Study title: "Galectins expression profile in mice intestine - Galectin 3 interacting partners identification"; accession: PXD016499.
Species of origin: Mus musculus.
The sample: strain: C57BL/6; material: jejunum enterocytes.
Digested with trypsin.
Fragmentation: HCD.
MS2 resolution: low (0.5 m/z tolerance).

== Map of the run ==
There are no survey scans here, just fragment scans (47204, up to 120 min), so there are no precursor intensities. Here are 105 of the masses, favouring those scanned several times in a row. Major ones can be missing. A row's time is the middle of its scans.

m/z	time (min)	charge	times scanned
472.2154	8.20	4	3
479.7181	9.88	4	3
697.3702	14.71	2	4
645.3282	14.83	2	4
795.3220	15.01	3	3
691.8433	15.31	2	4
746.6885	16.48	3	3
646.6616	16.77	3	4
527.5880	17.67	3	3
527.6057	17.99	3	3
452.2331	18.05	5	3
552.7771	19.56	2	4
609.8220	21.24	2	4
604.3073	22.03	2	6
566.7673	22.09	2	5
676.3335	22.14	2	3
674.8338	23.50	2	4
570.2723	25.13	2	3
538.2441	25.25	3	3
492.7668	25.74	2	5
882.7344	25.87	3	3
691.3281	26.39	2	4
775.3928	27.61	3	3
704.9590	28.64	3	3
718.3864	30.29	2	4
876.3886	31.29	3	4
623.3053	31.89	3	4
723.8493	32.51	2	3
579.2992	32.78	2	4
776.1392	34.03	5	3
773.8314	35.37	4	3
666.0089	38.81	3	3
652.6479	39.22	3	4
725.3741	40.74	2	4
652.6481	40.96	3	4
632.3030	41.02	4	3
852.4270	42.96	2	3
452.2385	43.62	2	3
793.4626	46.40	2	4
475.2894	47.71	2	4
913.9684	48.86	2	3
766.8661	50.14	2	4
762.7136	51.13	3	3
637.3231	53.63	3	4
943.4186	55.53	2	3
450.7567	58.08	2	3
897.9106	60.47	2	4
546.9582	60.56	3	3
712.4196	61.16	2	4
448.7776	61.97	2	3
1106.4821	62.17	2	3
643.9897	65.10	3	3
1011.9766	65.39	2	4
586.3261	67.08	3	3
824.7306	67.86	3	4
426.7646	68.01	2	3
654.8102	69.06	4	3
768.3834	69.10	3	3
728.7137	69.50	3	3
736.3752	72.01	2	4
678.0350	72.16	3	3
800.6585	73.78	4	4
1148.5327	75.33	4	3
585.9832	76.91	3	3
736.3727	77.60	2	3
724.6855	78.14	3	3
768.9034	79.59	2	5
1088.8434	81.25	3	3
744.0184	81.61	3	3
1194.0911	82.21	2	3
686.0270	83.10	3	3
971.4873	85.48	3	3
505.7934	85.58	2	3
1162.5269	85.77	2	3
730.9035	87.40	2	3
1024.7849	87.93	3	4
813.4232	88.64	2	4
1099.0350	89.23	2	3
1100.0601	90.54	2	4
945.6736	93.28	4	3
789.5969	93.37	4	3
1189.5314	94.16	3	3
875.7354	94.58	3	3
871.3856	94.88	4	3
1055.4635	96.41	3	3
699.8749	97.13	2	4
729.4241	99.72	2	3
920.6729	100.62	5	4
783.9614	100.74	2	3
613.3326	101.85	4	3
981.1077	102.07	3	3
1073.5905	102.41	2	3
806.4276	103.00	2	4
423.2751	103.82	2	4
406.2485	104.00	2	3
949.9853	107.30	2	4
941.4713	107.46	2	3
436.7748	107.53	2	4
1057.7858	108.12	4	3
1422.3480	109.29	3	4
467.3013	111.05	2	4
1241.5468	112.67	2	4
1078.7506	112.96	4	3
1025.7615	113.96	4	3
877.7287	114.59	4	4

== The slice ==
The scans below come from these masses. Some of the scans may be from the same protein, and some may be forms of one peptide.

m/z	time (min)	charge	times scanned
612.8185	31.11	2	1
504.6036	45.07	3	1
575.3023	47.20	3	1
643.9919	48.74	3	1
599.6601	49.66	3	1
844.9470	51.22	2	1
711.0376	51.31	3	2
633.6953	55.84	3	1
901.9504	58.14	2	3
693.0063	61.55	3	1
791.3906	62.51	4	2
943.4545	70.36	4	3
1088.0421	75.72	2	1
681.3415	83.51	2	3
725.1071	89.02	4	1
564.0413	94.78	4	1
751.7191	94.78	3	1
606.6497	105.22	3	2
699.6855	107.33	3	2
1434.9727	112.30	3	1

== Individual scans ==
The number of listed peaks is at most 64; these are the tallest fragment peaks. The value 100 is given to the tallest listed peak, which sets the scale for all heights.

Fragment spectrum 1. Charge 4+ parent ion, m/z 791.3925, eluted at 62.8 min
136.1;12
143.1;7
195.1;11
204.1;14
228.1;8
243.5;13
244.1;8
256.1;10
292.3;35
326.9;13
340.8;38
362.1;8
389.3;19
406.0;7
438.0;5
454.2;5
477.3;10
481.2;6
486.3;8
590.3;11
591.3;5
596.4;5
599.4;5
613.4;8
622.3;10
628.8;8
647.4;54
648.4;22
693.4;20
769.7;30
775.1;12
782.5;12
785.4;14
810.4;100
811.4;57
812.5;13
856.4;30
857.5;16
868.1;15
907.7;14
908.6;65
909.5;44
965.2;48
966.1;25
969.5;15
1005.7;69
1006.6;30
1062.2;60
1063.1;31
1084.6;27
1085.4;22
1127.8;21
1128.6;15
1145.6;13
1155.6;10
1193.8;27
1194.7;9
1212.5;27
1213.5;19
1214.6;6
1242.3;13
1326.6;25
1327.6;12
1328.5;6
Assignment: GHPPPPPPPPDYGPHADSPVLMVYGLDQSK
Probability correct: 99%
Source protein: Heterogeneous nuclear ribonucleoprotein L (Hnrnpl, Q8R081)
Peak identities: 810.4 = y_7; 1005.7 = b_20 2+; 1062.2 = b_21 2+; 811.4 = y_7 isotope; 647.4 = y_6; 909.5 = y_8; 340.8 = b_7 2+; 292.3 = b_3 or b_6 2+; 856.4 = b_9-H2O; 1193.8 = y_22 2+; 648.4 = y_6 isotope; 1127.8 = b_22 2+; 693.4 = y_19 3+ or b_14-H2O 2+; 389.3 = b_4; 857.5 = b_9-H2O isotope; 785.4 = b_23 3+; 907.7 = b_18 2+; 1242.3 = y_23 2+; 136.1 = immonium Y; 195.1 = b_2; 590.3 = y_5; 477.3 = y_4; 486.3 = b_5; 362.1 = y_3; 406.0 = y_7 2+; 591.3 = y_5 isotope; 438.0 = b_9 2+

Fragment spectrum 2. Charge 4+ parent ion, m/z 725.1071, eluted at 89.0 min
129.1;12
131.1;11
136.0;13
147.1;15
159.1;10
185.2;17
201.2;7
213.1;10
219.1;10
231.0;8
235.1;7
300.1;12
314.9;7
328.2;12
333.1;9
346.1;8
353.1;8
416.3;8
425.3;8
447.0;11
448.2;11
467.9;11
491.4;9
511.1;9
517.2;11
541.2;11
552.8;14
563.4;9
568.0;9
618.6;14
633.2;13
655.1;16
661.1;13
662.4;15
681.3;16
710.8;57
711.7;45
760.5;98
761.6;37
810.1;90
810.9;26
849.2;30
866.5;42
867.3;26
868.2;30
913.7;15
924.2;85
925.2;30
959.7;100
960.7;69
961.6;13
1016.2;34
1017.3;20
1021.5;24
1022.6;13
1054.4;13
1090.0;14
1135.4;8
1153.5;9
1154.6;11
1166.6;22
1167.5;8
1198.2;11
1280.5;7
Assignment: no peptide assigned

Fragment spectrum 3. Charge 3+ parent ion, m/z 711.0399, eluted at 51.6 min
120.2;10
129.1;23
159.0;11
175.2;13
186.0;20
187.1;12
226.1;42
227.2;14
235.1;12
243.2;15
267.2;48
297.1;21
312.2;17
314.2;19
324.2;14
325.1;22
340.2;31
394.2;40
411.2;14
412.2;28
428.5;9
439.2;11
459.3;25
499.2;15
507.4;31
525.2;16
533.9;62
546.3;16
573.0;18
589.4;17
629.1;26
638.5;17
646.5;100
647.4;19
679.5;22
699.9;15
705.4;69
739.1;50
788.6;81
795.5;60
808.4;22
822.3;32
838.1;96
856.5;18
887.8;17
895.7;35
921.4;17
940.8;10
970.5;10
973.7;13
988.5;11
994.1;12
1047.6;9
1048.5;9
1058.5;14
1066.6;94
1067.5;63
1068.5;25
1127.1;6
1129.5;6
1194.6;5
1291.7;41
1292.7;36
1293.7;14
Assignment: QGGVSLLGQPQPLTHEQWR
Probability correct: 99%
Source protein: Connector enhancer of kinase suppressor of Ras 1 (Cnksr1, A2A9K7)
Peak identities: 646.5 = y_10 2+; 1066.6 = y_8; 705.4 = p-H2O 3+; 1067.5 = y_8 isotope; 795.5 = y_13 2+; 739.1 = y_12 2+; 226.1 = b_3-NH3; 1291.7 = y_10; 1292.7 = y_10 isotope; 895.7 = y_15 2+; 822.3 = b_16 2+; 412.2 = b_5-NH3 or b_9-H2O 2+; 325.1 = b_4-NH3; 186.0 = b_2; 314.2 = a_4; 856.5 = y_6; 573.0 = b_12-H2O 2+; 638.5 = b_13 2+ or b_7-NH3; 243.2 = b_3; 324.2 = b_4-H2O; 411.2 = b_5-H2O; 175.2 = y_1; 973.7 = y_17 2+; 159.0 = immonium W; 1047.6 = b_11-H2O; 1194.6 = y_9

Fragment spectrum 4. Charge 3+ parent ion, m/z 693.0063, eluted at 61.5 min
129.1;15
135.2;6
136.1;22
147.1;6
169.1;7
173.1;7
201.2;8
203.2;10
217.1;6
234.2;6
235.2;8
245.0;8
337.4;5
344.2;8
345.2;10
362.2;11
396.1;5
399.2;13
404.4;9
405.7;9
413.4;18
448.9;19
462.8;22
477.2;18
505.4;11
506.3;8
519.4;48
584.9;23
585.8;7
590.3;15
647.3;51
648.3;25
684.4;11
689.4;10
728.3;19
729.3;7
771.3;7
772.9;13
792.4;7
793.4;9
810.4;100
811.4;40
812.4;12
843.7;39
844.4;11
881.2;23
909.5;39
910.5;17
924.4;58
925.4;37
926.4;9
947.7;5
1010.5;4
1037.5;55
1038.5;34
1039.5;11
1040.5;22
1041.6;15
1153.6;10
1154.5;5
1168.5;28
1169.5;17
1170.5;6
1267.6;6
Relative to scan 1, this peptide measures about 1085.54 Da lighter. Shared peaks include that scan's y_3, y_4, y_5, y_6, y_7, y_7 2+ and y_8. Shifted by that mass, divided by the ion's charge: that scan's b_20 2+ to 462.8 (b_9 2+ here), b_21 2+ to 519.4 (b_10 2+ here), b_22 2+ to 584.9 (b_11 2+ here).
Assignment: YGPHADSPVLMVYGLDQSK
Probability correct: 99%
Source protein: Heterogeneous nuclear ribonucleoprotein L (Hnrnpl, Q8R081)
Peak identities: 810.4 = y_7; 924.4 = b_9; 1037.5 = b_10; 647.3 = y_6; 519.4 = b_10 2+; 811.4 = y_7 isotope; 909.5 = y_8; 925.4 = b_9 isotope; 1038.5 = b_10 isotope; 1168.5 = b_11; 648.3 = y_6 isotope; 584.9 = b_11 2+; 1040.5 = y_9; 462.8 = b_9 2+; 136.1 = immonium Y; 728.3 = b_7; 413.4 = b_8 2+; 477.2 = y_4; 910.5 = y_8 isotope; 1169.5 = b_11 isotope; 590.3 = y_5; 1041.6 = y_9 isotope; 129.1 = y_1-H2O; 362.2 = y_3; 345.2 = y_3-NH3; 1153.6 = y_10; 405.7 = y_7 2+; 793.4 = y_7-NH3; 344.2 = y_3-H2O; 729.3 = b_7 isotope; 147.1 = y_1; 217.1 = y_2-NH3; 1267.6 = b_12; 234.2 = y_2; 1154.5 = y_10 isotope

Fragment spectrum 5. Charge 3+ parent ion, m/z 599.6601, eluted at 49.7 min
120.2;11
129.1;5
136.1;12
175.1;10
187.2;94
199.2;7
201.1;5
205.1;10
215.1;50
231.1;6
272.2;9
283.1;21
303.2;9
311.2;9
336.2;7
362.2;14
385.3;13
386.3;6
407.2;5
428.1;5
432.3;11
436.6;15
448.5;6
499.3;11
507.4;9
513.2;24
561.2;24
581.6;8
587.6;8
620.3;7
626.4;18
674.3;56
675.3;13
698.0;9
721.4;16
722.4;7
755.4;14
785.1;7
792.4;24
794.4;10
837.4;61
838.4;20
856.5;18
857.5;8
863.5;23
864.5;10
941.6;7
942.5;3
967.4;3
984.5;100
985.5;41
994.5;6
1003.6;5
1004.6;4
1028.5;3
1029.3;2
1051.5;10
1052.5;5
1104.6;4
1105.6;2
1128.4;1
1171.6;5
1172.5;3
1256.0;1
Assignment: VERNPPTFTELQLPR
Probability correct: 99%
Source protein: 2',5'-phosphodiesterase 12 (Pde12, Q3TIU4)
Peak identities: 513.2 = y_4; 626.4 = y_5; 856.5 = y_7; 755.4 = y_6; 385.3 = y_3; 120.2 = immonium F; 499.3 = b_4; 175.1 = y_1; 794.4 = b_7; 272.2 = y_2; 698.0 = b_12-H2O 2+ or y_12-H2O 2+; 857.5 = y_7 isotope; 785.1 = y_13 2+; 941.6 = b_8; 1171.6 = b_10; 1003.6 = y_8; 201.1 = a_2; 1004.6 = y_8 isotope; 1104.6 = y_9; 942.5 = b_8 isotope; 1172.5 = b_10 isotope; 1105.6 = y_9 isotope

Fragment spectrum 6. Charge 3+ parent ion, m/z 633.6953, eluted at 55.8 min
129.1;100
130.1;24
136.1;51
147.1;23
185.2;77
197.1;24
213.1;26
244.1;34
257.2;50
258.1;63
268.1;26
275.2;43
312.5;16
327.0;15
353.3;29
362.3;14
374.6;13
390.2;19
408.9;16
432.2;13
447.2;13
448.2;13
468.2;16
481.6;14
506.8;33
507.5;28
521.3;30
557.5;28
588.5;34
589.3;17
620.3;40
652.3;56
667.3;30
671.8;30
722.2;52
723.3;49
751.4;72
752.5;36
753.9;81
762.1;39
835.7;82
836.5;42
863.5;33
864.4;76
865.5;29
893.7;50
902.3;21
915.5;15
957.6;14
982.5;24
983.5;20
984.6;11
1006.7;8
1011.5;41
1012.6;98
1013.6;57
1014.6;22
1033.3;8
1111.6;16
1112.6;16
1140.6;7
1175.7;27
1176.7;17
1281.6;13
Assignment: QLQSPAVYPVALSEKLR
Probability correct: 90%
Source protein: Nicotinate phosphoribosyltransferase (Naprt, Q8CC86)
Peak identities: 1012.6 = y_9; 1013.6 = y_9 isotope; 722.2 = y_13 2+; 136.1 = immonium Y; 588.5 = y_10 2+; 863.5 = b_16 2+; 506.8 = y_9 2+; 353.3 = b_3-NH3; 1175.7 = y_10; 1176.7 = y_10 isotope; 408.9 = y_7 2+; 915.5 = y_8

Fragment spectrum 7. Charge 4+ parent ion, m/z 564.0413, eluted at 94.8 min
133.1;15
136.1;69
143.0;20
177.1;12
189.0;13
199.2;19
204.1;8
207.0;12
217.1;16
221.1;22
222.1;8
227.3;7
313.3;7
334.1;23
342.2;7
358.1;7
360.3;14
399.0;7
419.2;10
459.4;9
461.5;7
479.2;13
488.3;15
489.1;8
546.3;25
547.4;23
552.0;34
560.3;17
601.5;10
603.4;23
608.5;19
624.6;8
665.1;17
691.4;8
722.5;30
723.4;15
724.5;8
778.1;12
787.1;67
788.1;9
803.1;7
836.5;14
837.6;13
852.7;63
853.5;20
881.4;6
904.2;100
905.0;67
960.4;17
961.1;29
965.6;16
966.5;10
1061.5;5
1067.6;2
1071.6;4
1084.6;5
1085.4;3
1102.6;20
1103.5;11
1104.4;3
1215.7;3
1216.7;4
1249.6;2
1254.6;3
Assignment: FGIICM[+15.9949]EDLIHEIYTVGKR
Probability correct: 90%
Source protein: Large ribosomal subunit protein uL30 (Rpl7, P14148)
Peak identities: 136.1 = immonium Y; 787.1 = y_13 2+; 552.0 = y_9 2+; 722.5 = y_12 2+; 1102.6 = y_9; 608.5 = y_10 2+ or y_15 3+; 560.3 = y_5; 665.1 = y_11 2+; 965.6 = y_8; 360.3 = y_3; 836.5 = y_7; 177.1 = a_2; 778.1 = y_13-H2O 2+; 1103.5 = y_9 isotope; 966.5 = y_8 isotope; 459.4 = y_4; 342.2 = y_3-H2O; 1084.6 = y_9-H2O; 1215.7 = y_10

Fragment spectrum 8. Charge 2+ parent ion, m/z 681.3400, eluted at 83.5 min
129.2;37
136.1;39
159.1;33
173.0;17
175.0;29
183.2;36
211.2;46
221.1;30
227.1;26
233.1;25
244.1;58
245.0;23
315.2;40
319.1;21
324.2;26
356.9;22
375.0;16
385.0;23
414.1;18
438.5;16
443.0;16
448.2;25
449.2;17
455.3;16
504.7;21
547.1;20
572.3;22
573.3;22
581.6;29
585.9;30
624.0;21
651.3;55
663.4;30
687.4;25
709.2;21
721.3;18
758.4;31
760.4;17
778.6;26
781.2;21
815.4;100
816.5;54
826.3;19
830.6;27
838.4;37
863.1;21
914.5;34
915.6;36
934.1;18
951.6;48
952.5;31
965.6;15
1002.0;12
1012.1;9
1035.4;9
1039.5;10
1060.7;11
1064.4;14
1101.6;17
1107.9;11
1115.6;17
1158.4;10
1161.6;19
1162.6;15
Assignment: CTGGEVGATSALAPK
Probability correct: 90%
Source protein: Large ribosomal subunit protein uL11 (Rpl12, P35979)
Peak identities: 815.4 = y_9; 244.1 = y_2; 816.5 = y_9 isotope; 315.2 = y_3; 914.5 = y_10; 758.4 = y_8; 227.1 = y_2-NH3; 448.2 = b_5; 687.4 = y_7; 319.1 = b_4; 547.1 = b_6

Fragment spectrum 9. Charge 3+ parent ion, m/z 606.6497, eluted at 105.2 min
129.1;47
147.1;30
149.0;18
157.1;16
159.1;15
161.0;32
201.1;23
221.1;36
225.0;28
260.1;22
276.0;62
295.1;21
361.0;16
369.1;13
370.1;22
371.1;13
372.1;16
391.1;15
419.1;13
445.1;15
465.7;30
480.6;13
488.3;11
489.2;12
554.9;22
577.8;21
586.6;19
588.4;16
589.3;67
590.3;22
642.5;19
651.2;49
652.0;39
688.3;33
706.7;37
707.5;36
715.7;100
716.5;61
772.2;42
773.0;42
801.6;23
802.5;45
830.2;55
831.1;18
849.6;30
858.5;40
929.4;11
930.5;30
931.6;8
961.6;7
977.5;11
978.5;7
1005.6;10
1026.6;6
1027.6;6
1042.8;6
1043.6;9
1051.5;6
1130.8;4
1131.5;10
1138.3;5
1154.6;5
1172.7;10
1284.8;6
Assignment: CGDLEEELKIVTNNLK
Probability correct: 90%
Source protein: Tropomyosin beta chain (Tpm2, P58774)
Peak identities: 715.7 = y_12 2+; 589.3 = y_5; 276.0 = b_3; 651.2 = y_11 2+; 129.1 = y_1-H2O; 772.2 = y_13 2+; 688.3 = y_6; 161.0 = b_2; 465.7 = y_8 2+; 147.1 = y_1; 801.6 = y_7; 590.3 = y_5 isotope; 260.1 = y_2; 295.1 = y_5 2+; 577.8 = y_10-NH3 2+ or y_10-H2O 2+; 586.6 = y_10 2+; 445.1 = b_8 2+; 929.4 = y_8; 488.3 = y_4; 1042.8 = y_9; 1154.6 = y_10-NH3

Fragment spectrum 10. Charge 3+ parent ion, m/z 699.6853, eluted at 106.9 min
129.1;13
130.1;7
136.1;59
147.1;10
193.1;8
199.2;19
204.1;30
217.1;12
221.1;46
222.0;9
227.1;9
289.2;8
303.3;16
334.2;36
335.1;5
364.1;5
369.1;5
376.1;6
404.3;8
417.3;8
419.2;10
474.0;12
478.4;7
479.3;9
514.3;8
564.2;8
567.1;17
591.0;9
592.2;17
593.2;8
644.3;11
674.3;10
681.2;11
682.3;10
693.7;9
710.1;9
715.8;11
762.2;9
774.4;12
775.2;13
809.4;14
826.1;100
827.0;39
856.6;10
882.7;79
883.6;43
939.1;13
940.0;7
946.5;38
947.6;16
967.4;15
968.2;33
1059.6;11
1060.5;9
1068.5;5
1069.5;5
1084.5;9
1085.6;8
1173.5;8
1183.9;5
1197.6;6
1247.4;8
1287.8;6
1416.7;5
Compared with scan 7, the neutral mass is about 156.10 Da lighter. Moved by the same mass: scan 7's y_3 to 204.1 (y_2 here), y_4 to 303.3 (y_3 here), y_5 to 404.3 (y_4 here), y_8 to 809.4 (y_7 here), y_9 to 946.5 (y_8 here).
Assignment: FGIICM[+15.9949]EDLIHEIYTVGK
Probability correct: 90%
Source protein: Large ribosomal subunit protein uL30 (Rpl7, P14148)
Peak identities: 136.1 = immonium Y; 946.5 = y_8; 204.1 = y_2; 567.1 = y_5 or b_10-H2O 2+; 303.3 = y_3; 809.4 = y_7; 129.1 = y_1-H2O; 474.0 = y_8 2+; 681.2 = b_6; 1059.6 = y_9; 644.3 = y_11 2+; 147.1 = y_1; 1060.5 = y_9 isotope; 693.7 = p-H2O 3+; 404.3 = y_4; 1287.8 = y_11; 1416.7 = y_12

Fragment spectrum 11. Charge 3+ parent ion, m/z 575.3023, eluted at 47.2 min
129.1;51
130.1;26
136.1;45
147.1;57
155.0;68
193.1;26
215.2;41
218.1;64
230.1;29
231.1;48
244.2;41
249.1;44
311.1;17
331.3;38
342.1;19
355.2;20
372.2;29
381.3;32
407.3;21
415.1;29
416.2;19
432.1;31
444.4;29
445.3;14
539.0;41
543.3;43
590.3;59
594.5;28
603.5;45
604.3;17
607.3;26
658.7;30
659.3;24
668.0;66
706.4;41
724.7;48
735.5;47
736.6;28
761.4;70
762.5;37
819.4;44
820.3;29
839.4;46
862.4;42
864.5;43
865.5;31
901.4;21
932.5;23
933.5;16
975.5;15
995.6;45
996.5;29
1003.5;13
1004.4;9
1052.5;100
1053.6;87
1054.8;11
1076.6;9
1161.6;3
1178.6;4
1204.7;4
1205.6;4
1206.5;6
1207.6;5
Assignment: EFLEETLTPEKYPK
Probability correct: 90%
Source protein: Chloride intracellular channel protein 5 (Clic5, Q8BXK9)
Peak identities: 761.4 = y_6; 668.0 = y_11 2+; 147.1 = y_1; 129.1 = y_1-H2O; 724.7 = y_12 2+; 136.1 = immonium Y; 603.5 = y_10 2+; 249.1 = a_2; 862.4 = y_7 or b_7; 539.0 = y_9 2+; 244.2 = y_2; 762.5 = y_6 isotope; 381.3 = y_6 2+; 432.1 = y_7 2+ or b_7 2+; 372.2 = b_3-H2O; 407.3 = y_3; 975.5 = y_8; 1076.6 = y_9; 1161.6 = a_10

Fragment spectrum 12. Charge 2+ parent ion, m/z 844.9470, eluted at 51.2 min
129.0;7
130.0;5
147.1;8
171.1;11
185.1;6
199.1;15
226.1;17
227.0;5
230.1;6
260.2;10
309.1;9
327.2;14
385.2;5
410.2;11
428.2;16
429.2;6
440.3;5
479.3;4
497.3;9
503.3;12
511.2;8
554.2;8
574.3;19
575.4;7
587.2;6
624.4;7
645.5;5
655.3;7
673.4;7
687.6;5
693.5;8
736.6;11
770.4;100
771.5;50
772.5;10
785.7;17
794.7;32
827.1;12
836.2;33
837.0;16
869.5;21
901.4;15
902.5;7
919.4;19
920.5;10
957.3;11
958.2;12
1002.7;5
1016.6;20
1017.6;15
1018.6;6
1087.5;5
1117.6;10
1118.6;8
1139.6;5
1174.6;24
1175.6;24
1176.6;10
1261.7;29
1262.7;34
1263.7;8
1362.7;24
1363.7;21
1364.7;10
Assignment: TPQTSGTFVPVANELK
Probability correct: 99%
Source protein: Unconventional myosin-Id (Myo1d, Q5SYD0)
Peak identities: 770.4 = y_7; 771.5 = y_7 isotope; 836.2 = p-H2O 2+; 794.7 = y_15 2+; 1261.7 = y_12; 1362.7 = y_13; 1174.6 = y_11; 869.5 = y_8; 1363.7 = y_13 isotope; 1016.6 = y_9; 574.3 = y_5; 919.4 = b_9; 428.2 = b_4; 199.1 = b_2; 901.4 = b_9-H2O; 1017.6 = y_9 isotope; 327.2 = b_3; 503.3 = y_4; 410.2 = b_4-H2O; 171.1 = a_2; 260.2 = y_2; 920.5 = b_9 isotope; 1117.6 = y_10; 309.1 = b_3-H2O; 497.3 = b_5-H2O; 554.2 = b_6-H2O; 1118.6 = y_10 isotope; 147.1 = y_1; 129.0 = y_1-H2O; 575.4 = y_5 isotope; 429.2 = b_4 isotope; 1087.5 = a_11

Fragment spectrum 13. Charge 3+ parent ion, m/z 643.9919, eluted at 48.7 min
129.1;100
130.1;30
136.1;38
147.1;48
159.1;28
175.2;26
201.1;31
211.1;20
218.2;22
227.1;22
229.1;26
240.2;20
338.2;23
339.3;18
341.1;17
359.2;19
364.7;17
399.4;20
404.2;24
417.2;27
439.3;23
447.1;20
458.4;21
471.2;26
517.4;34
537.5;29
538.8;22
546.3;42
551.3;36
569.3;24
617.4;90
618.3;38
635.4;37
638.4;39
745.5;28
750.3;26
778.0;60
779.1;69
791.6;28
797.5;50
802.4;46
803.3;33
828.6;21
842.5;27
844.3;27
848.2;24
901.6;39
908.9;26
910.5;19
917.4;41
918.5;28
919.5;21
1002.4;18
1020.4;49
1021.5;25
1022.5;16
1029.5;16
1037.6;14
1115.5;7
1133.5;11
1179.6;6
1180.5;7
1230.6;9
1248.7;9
Assignment: EKTPLIDLCDGQAEQAAK
Probability correct: 90%
Source protein: Constitutive coactivator of PPAR-gamma-like protein 1 (FAM120A, Q6A0A9)
Peak identities: 129.1 = y_1-H2O; 617.4 = y_6; 797.5 = b_7; 1020.4 = y_10; 147.1 = y_1; 802.4 = y_8; 546.3 = y_5; 917.4 = y_9; 638.4 = p-H2O 3+; 618.3 = y_6 isotope; 551.3 = b_5-H2O; 918.5 = y_9 isotope; 417.2 = y_4; 229.1 = b_4 2+; 1021.5 = y_10 isotope; 569.3 = b_5; 439.3 = b_4-NH3; 218.2 = y_2; 399.4 = b_7 2+; 240.2 = b_2-H2O; 359.2 = b_3; 910.5 = b_8; 1133.5 = y_11; 1230.6 = y_12-H2O; 1115.5 = y_11-H2O

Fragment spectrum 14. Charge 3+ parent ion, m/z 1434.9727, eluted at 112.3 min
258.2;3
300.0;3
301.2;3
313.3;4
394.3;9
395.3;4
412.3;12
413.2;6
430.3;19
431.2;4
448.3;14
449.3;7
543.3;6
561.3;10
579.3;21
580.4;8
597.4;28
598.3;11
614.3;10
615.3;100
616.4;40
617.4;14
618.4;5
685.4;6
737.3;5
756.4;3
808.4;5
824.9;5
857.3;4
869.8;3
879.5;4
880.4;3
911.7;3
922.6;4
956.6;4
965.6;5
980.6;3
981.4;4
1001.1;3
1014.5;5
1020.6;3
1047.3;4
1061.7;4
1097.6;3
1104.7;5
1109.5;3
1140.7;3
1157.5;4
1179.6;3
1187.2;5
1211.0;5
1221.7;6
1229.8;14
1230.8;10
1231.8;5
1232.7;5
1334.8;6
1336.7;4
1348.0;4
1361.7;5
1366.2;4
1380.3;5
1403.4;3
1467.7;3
Assignment: no reliable match

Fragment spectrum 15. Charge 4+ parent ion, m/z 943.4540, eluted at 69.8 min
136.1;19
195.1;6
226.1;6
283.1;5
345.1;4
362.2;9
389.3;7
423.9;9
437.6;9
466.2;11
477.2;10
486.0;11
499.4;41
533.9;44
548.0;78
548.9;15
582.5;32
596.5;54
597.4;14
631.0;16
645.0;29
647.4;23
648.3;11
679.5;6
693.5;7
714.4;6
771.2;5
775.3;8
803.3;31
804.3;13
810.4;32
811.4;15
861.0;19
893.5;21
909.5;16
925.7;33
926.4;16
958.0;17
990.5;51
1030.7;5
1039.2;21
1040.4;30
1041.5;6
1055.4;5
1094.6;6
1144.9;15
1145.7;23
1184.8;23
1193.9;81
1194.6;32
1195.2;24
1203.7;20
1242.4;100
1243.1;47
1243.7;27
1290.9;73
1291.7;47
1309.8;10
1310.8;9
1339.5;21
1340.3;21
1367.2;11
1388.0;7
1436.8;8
Compared with scan 1, this peptide measures about 608.25 Da heavier. Recurring here: scan 1's y_3, y_4, y_6, y_7, y_8, y_22 2+ and y_23 2+. Moved by the same mass, divided by the ion's charge: that scan's b_2 to 803.3 (b_7 here), b_5 to 1094.6 (b_10 here), b_7 2+ to 645.0 (b_12 2+ here), b_20 2+ to 1309.8 (b_25 2+ here).
Assignment: YGPQYGHPPPPPPPPDYGPHADSPVLMVYGLDQSK
Probability correct: 99%
Source protein: Heterogeneous nuclear ribonucleoprotein L (Hnrnpl, Q8R081)
Peak identities: 1242.4 = y_23 2+; 1193.9 = y_22 2+; 548.0 = b_10 2+; 1290.9 = y_24 2+; 596.5 = b_11 2+; 990.5 = y_28 3+; 499.4 = b_9 2+; 925.7 = y_26 3+; 810.4 = y_7; 803.3 = b_7; 1040.4 = y_9; 645.0 = b_12 2+; 647.4 = y_6; 1339.5 = y_25 2+; 1039.2 = y_19 2+; 893.5 = y_25 3+; 861.0 = y_24 3+; 136.1 = immonium Y; 909.5 = y_8; 811.4 = y_7 isotope; 1144.9 = y_21 2+; 804.3 = b_7 isotope; 648.3 = y_6 isotope; 477.2 = y_4; 1309.8 = b_25 2+; 362.2 = y_3; 1436.8 = y_13; 775.3 = a_7; 1388.0 = y_26 2+; 693.5 = b_13 2+; 1094.6 = b_10; 1041.5 = y_9 isotope; 345.1 = y_3-NH3

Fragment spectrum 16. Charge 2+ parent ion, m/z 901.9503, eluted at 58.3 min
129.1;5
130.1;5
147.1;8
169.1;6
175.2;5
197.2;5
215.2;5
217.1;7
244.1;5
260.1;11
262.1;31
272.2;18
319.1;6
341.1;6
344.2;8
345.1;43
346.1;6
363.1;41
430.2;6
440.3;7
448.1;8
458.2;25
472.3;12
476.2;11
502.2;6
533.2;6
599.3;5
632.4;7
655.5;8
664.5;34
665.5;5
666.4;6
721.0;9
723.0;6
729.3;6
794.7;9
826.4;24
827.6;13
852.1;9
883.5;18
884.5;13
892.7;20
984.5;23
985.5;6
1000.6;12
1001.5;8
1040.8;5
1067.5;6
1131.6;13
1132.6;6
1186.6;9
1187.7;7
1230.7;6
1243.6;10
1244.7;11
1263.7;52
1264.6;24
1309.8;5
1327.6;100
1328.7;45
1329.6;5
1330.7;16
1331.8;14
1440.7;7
Assignment: unassigned

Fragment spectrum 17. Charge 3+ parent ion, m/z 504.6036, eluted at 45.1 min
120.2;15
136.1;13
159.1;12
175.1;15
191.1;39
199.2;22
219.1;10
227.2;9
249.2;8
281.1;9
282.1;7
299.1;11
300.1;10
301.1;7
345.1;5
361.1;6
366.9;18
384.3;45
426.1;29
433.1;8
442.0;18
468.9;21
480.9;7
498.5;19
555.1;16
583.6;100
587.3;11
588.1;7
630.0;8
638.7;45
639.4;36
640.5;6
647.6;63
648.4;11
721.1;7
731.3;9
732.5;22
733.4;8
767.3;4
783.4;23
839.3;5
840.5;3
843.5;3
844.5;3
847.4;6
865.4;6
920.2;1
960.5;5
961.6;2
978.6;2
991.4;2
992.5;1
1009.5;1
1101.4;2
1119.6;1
Assignment: AFQGLLDSYSVRR
Probability correct: 99%
Source protein: Nicotinate phosphoribosyltransferase (Naprt, Q8CC86)
Peak identities: 583.6 = y_10 2+; 647.6 = y_11 2+; 384.3 = y_6 2+; 191.1 = a_2; 498.5 = y_8 2+ or b_9 2+; 442.0 = y_7 2+; 555.1 = y_9 2+; 120.2 = immonium F; 175.1 = y_1; 136.1 = immonium Y; 219.1 = b_2; 721.1 = y_12 2+; 865.4 = y_7-NH3; 767.3 = y_6

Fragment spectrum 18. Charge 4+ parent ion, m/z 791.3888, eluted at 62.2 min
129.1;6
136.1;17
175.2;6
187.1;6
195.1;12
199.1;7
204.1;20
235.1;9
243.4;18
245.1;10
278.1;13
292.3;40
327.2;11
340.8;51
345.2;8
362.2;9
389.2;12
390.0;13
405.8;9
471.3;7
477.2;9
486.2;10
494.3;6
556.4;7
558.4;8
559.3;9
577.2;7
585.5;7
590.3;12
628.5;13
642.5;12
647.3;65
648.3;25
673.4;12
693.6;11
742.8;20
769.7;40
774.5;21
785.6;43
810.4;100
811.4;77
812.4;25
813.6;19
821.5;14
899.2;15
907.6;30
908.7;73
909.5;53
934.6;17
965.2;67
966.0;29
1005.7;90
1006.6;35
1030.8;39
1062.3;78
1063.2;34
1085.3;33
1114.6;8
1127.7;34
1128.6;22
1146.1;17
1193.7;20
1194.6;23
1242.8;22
The same precursor as scan 1. Recurring here: scan 1's b_22 2+, y_3, y_4, y_5, y_6, y_7, y_7 2+ and y_22 2+.
Assignment: GHPPPPPPPPDYGPHADSPVLMVYGLDQSK
Probability correct: 99%
Source protein: Heterogeneous nuclear ribonucleoprotein L (Hnrnpl, Q8R081)
Peak identities: 810.4 = y_7; 1005.7 = b_20 2+; 1062.3 = b_21 2+; 647.3 = y_6; 340.8 = b_7 2+; 292.3 = b_3 or b_6 2+; 1127.7 = b_22 2+; 907.6 = b_18 2+; 648.3 = y_6 isotope; 1193.7 = y_22 2+; 934.6 = b_27 3+; 136.1 = immonium Y; 389.2 = b_4; 590.3 = y_5; 195.1 = b_2; 486.2 = b_5; 477.2 = y_4; 362.2 = y_3; 405.8 = y_7 2+; 345.2 = y_3-NH3; 577.2 = y_10 2+; 129.1 = y_1-H2O

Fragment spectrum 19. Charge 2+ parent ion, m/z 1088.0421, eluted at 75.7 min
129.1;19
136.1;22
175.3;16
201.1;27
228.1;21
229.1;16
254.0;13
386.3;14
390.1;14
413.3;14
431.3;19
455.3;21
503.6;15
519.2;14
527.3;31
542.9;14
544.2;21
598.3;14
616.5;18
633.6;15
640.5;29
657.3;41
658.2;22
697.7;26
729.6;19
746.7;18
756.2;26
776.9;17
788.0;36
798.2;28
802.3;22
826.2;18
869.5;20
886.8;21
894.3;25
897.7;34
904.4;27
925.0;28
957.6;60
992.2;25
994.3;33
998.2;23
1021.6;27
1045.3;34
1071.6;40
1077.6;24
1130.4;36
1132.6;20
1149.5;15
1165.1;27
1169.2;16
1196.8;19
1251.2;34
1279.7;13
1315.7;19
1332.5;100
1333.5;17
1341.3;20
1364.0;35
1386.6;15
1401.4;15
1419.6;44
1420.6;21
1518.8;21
Assignment: AMLNNLVSPSSGQMELLENK
Probability correct: 90%
Source protein: Protein HTATIP2 (Htatip2, Q9Z2G9)
Peak identities: 1332.5 = y_12; 1419.6 = y_13; 657.3 = b_6; 527.3 = b_5-NH3; 756.2 = b_7; 658.2 = b_6 isotope; 1420.6 = y_13 isotope; 544.2 = b_5; 1518.8 = y_14; 129.1 = y_1-H2O; 616.5 = y_5; 826.2 = b_8-NH3; 1333.5 = y_12 isotope; 598.3 = y_5-H2O; 413.3 = b_4-NH3; 390.1 = y_3

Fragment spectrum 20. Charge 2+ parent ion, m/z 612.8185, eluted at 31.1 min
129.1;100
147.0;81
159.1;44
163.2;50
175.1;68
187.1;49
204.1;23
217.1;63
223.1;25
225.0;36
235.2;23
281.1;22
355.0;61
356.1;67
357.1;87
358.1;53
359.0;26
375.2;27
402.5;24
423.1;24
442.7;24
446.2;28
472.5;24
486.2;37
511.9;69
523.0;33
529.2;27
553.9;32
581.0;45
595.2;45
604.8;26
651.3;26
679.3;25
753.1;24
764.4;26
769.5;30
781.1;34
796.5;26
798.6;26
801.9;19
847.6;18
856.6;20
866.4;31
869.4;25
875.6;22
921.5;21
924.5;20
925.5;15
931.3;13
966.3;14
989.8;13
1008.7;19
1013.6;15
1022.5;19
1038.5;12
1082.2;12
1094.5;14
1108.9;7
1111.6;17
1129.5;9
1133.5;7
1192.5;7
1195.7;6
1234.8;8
Assignment: KVQSMVEEFK
Probability correct: 90%
Source protein: Dynein axonemal heavy chain 7 (Dnah7b, L7N1Y0)
Peak identities: 129.1 = y_1-H2O; 147.0 = y_1; 356.1 = b_3; 651.3 = y_5; 764.4 = y_6-H2O; 869.4 = y_7; 423.1 = y_3; 931.3 = b_8

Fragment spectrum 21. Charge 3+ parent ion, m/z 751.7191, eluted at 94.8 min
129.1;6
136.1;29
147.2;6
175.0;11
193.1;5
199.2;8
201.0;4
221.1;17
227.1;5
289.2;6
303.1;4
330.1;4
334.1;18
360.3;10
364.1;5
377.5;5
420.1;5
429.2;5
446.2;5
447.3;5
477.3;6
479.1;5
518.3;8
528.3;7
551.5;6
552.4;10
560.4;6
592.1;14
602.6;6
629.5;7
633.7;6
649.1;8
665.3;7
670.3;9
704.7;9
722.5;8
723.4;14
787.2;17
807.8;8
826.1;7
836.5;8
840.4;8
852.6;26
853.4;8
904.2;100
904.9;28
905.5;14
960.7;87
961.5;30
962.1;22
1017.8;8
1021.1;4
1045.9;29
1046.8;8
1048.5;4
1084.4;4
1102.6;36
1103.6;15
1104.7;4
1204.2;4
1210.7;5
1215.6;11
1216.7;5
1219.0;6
The same neutral mass as scan 7, in a different charge state and at about the same time. Recurring here: scan 7's y_3, y_5, y_7, y_9, y_10, y_12 2+ and y_13 2+.
Assignment: FGIICM[+15.9949]EDLIHEIYTVGKR
Probability correct: 90%
Source protein: Large ribosomal subunit protein uL30 (Rpl7, P14148)
Peak identities: 1102.6 = y_9; 136.1 = immonium Y; 787.2 = y_13 2+; 1103.6 = y_9 isotope; 723.4 = y_6; 175.0 = y_1; 1215.6 = y_10; 360.3 = y_3; 836.5 = y_7; 722.5 = y_12 2+; 560.4 = y_5; 1216.7 = y_10 isotope; 303.1 = y_2

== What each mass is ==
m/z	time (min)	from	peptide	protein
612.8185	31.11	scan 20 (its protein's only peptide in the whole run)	KVQSMVEEFK	Dnah7b (rests on one peptide)
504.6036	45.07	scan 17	AFQGLLDSYSVRR	Naprt
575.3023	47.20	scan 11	EFLEETLTPEKYPK	Clic5
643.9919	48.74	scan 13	EKTPLIDLCDGQAEQAAK	FAM120A
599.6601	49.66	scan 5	VERNPPTFTELQLPR	Pde12
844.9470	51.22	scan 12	TPQTSGTFVPVANELK	Myo1d
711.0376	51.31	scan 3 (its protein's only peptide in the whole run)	QGGVSLLGQPQPLTHEQWR	Cnksr1 (rests on one peptide)
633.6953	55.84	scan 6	QLQSPAVYPVALSEKLR	Naprt
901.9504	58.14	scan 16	unknown	-
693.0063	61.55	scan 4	YGPHADSPVLMVYGLDQSK	Hnrnpl
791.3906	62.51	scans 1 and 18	GHPPPPPPPPDYGPHADSPVLMVYGLDQSK	Hnrnpl
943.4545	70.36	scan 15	YGPQYGHPPPPPPPPDYGPHADSPVLMVYGLDQSK	Hnrnpl
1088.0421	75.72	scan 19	AMLNNLVSPSSGQMELLENK	Htatip2
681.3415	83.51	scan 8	CTGGEVGATSALAPK	Rpl12
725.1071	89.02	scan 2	unknown	-
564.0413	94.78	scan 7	FGIICM[+15.9949]EDLIHEIYTVGKR	Rpl7
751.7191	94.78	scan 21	FGIICM[+15.9949]EDLIHEIYTVGKR	Rpl7
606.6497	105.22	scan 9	CGDLEEELKIVTNNLK	Tpm2
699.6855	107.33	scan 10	FGIICM[+15.9949]EDLIHEIYTVGK	Rpl7
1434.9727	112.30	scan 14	unknown	-

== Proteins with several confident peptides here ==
- Scans 1, 4, 15 and 18: 3 peptides of Heterogeneous nuclear ribonucleoprotein L (Hnrnpl, Q8R081). These scans cover residues 356-390 of its 586 residues.
- Scans 6 and 17: 2 peptides of Nicotinate phosphoribosyltransferase (Naprt, Q8CC86). These scans cover residues 282-294 and 510-526 of its 538 residues.
- Scans 7, 10 and 21: 2 peptides of Large ribosomal subunit protein uL30 (Rpl7, P14148). These scans cover residues 204-222 of its 270 residues.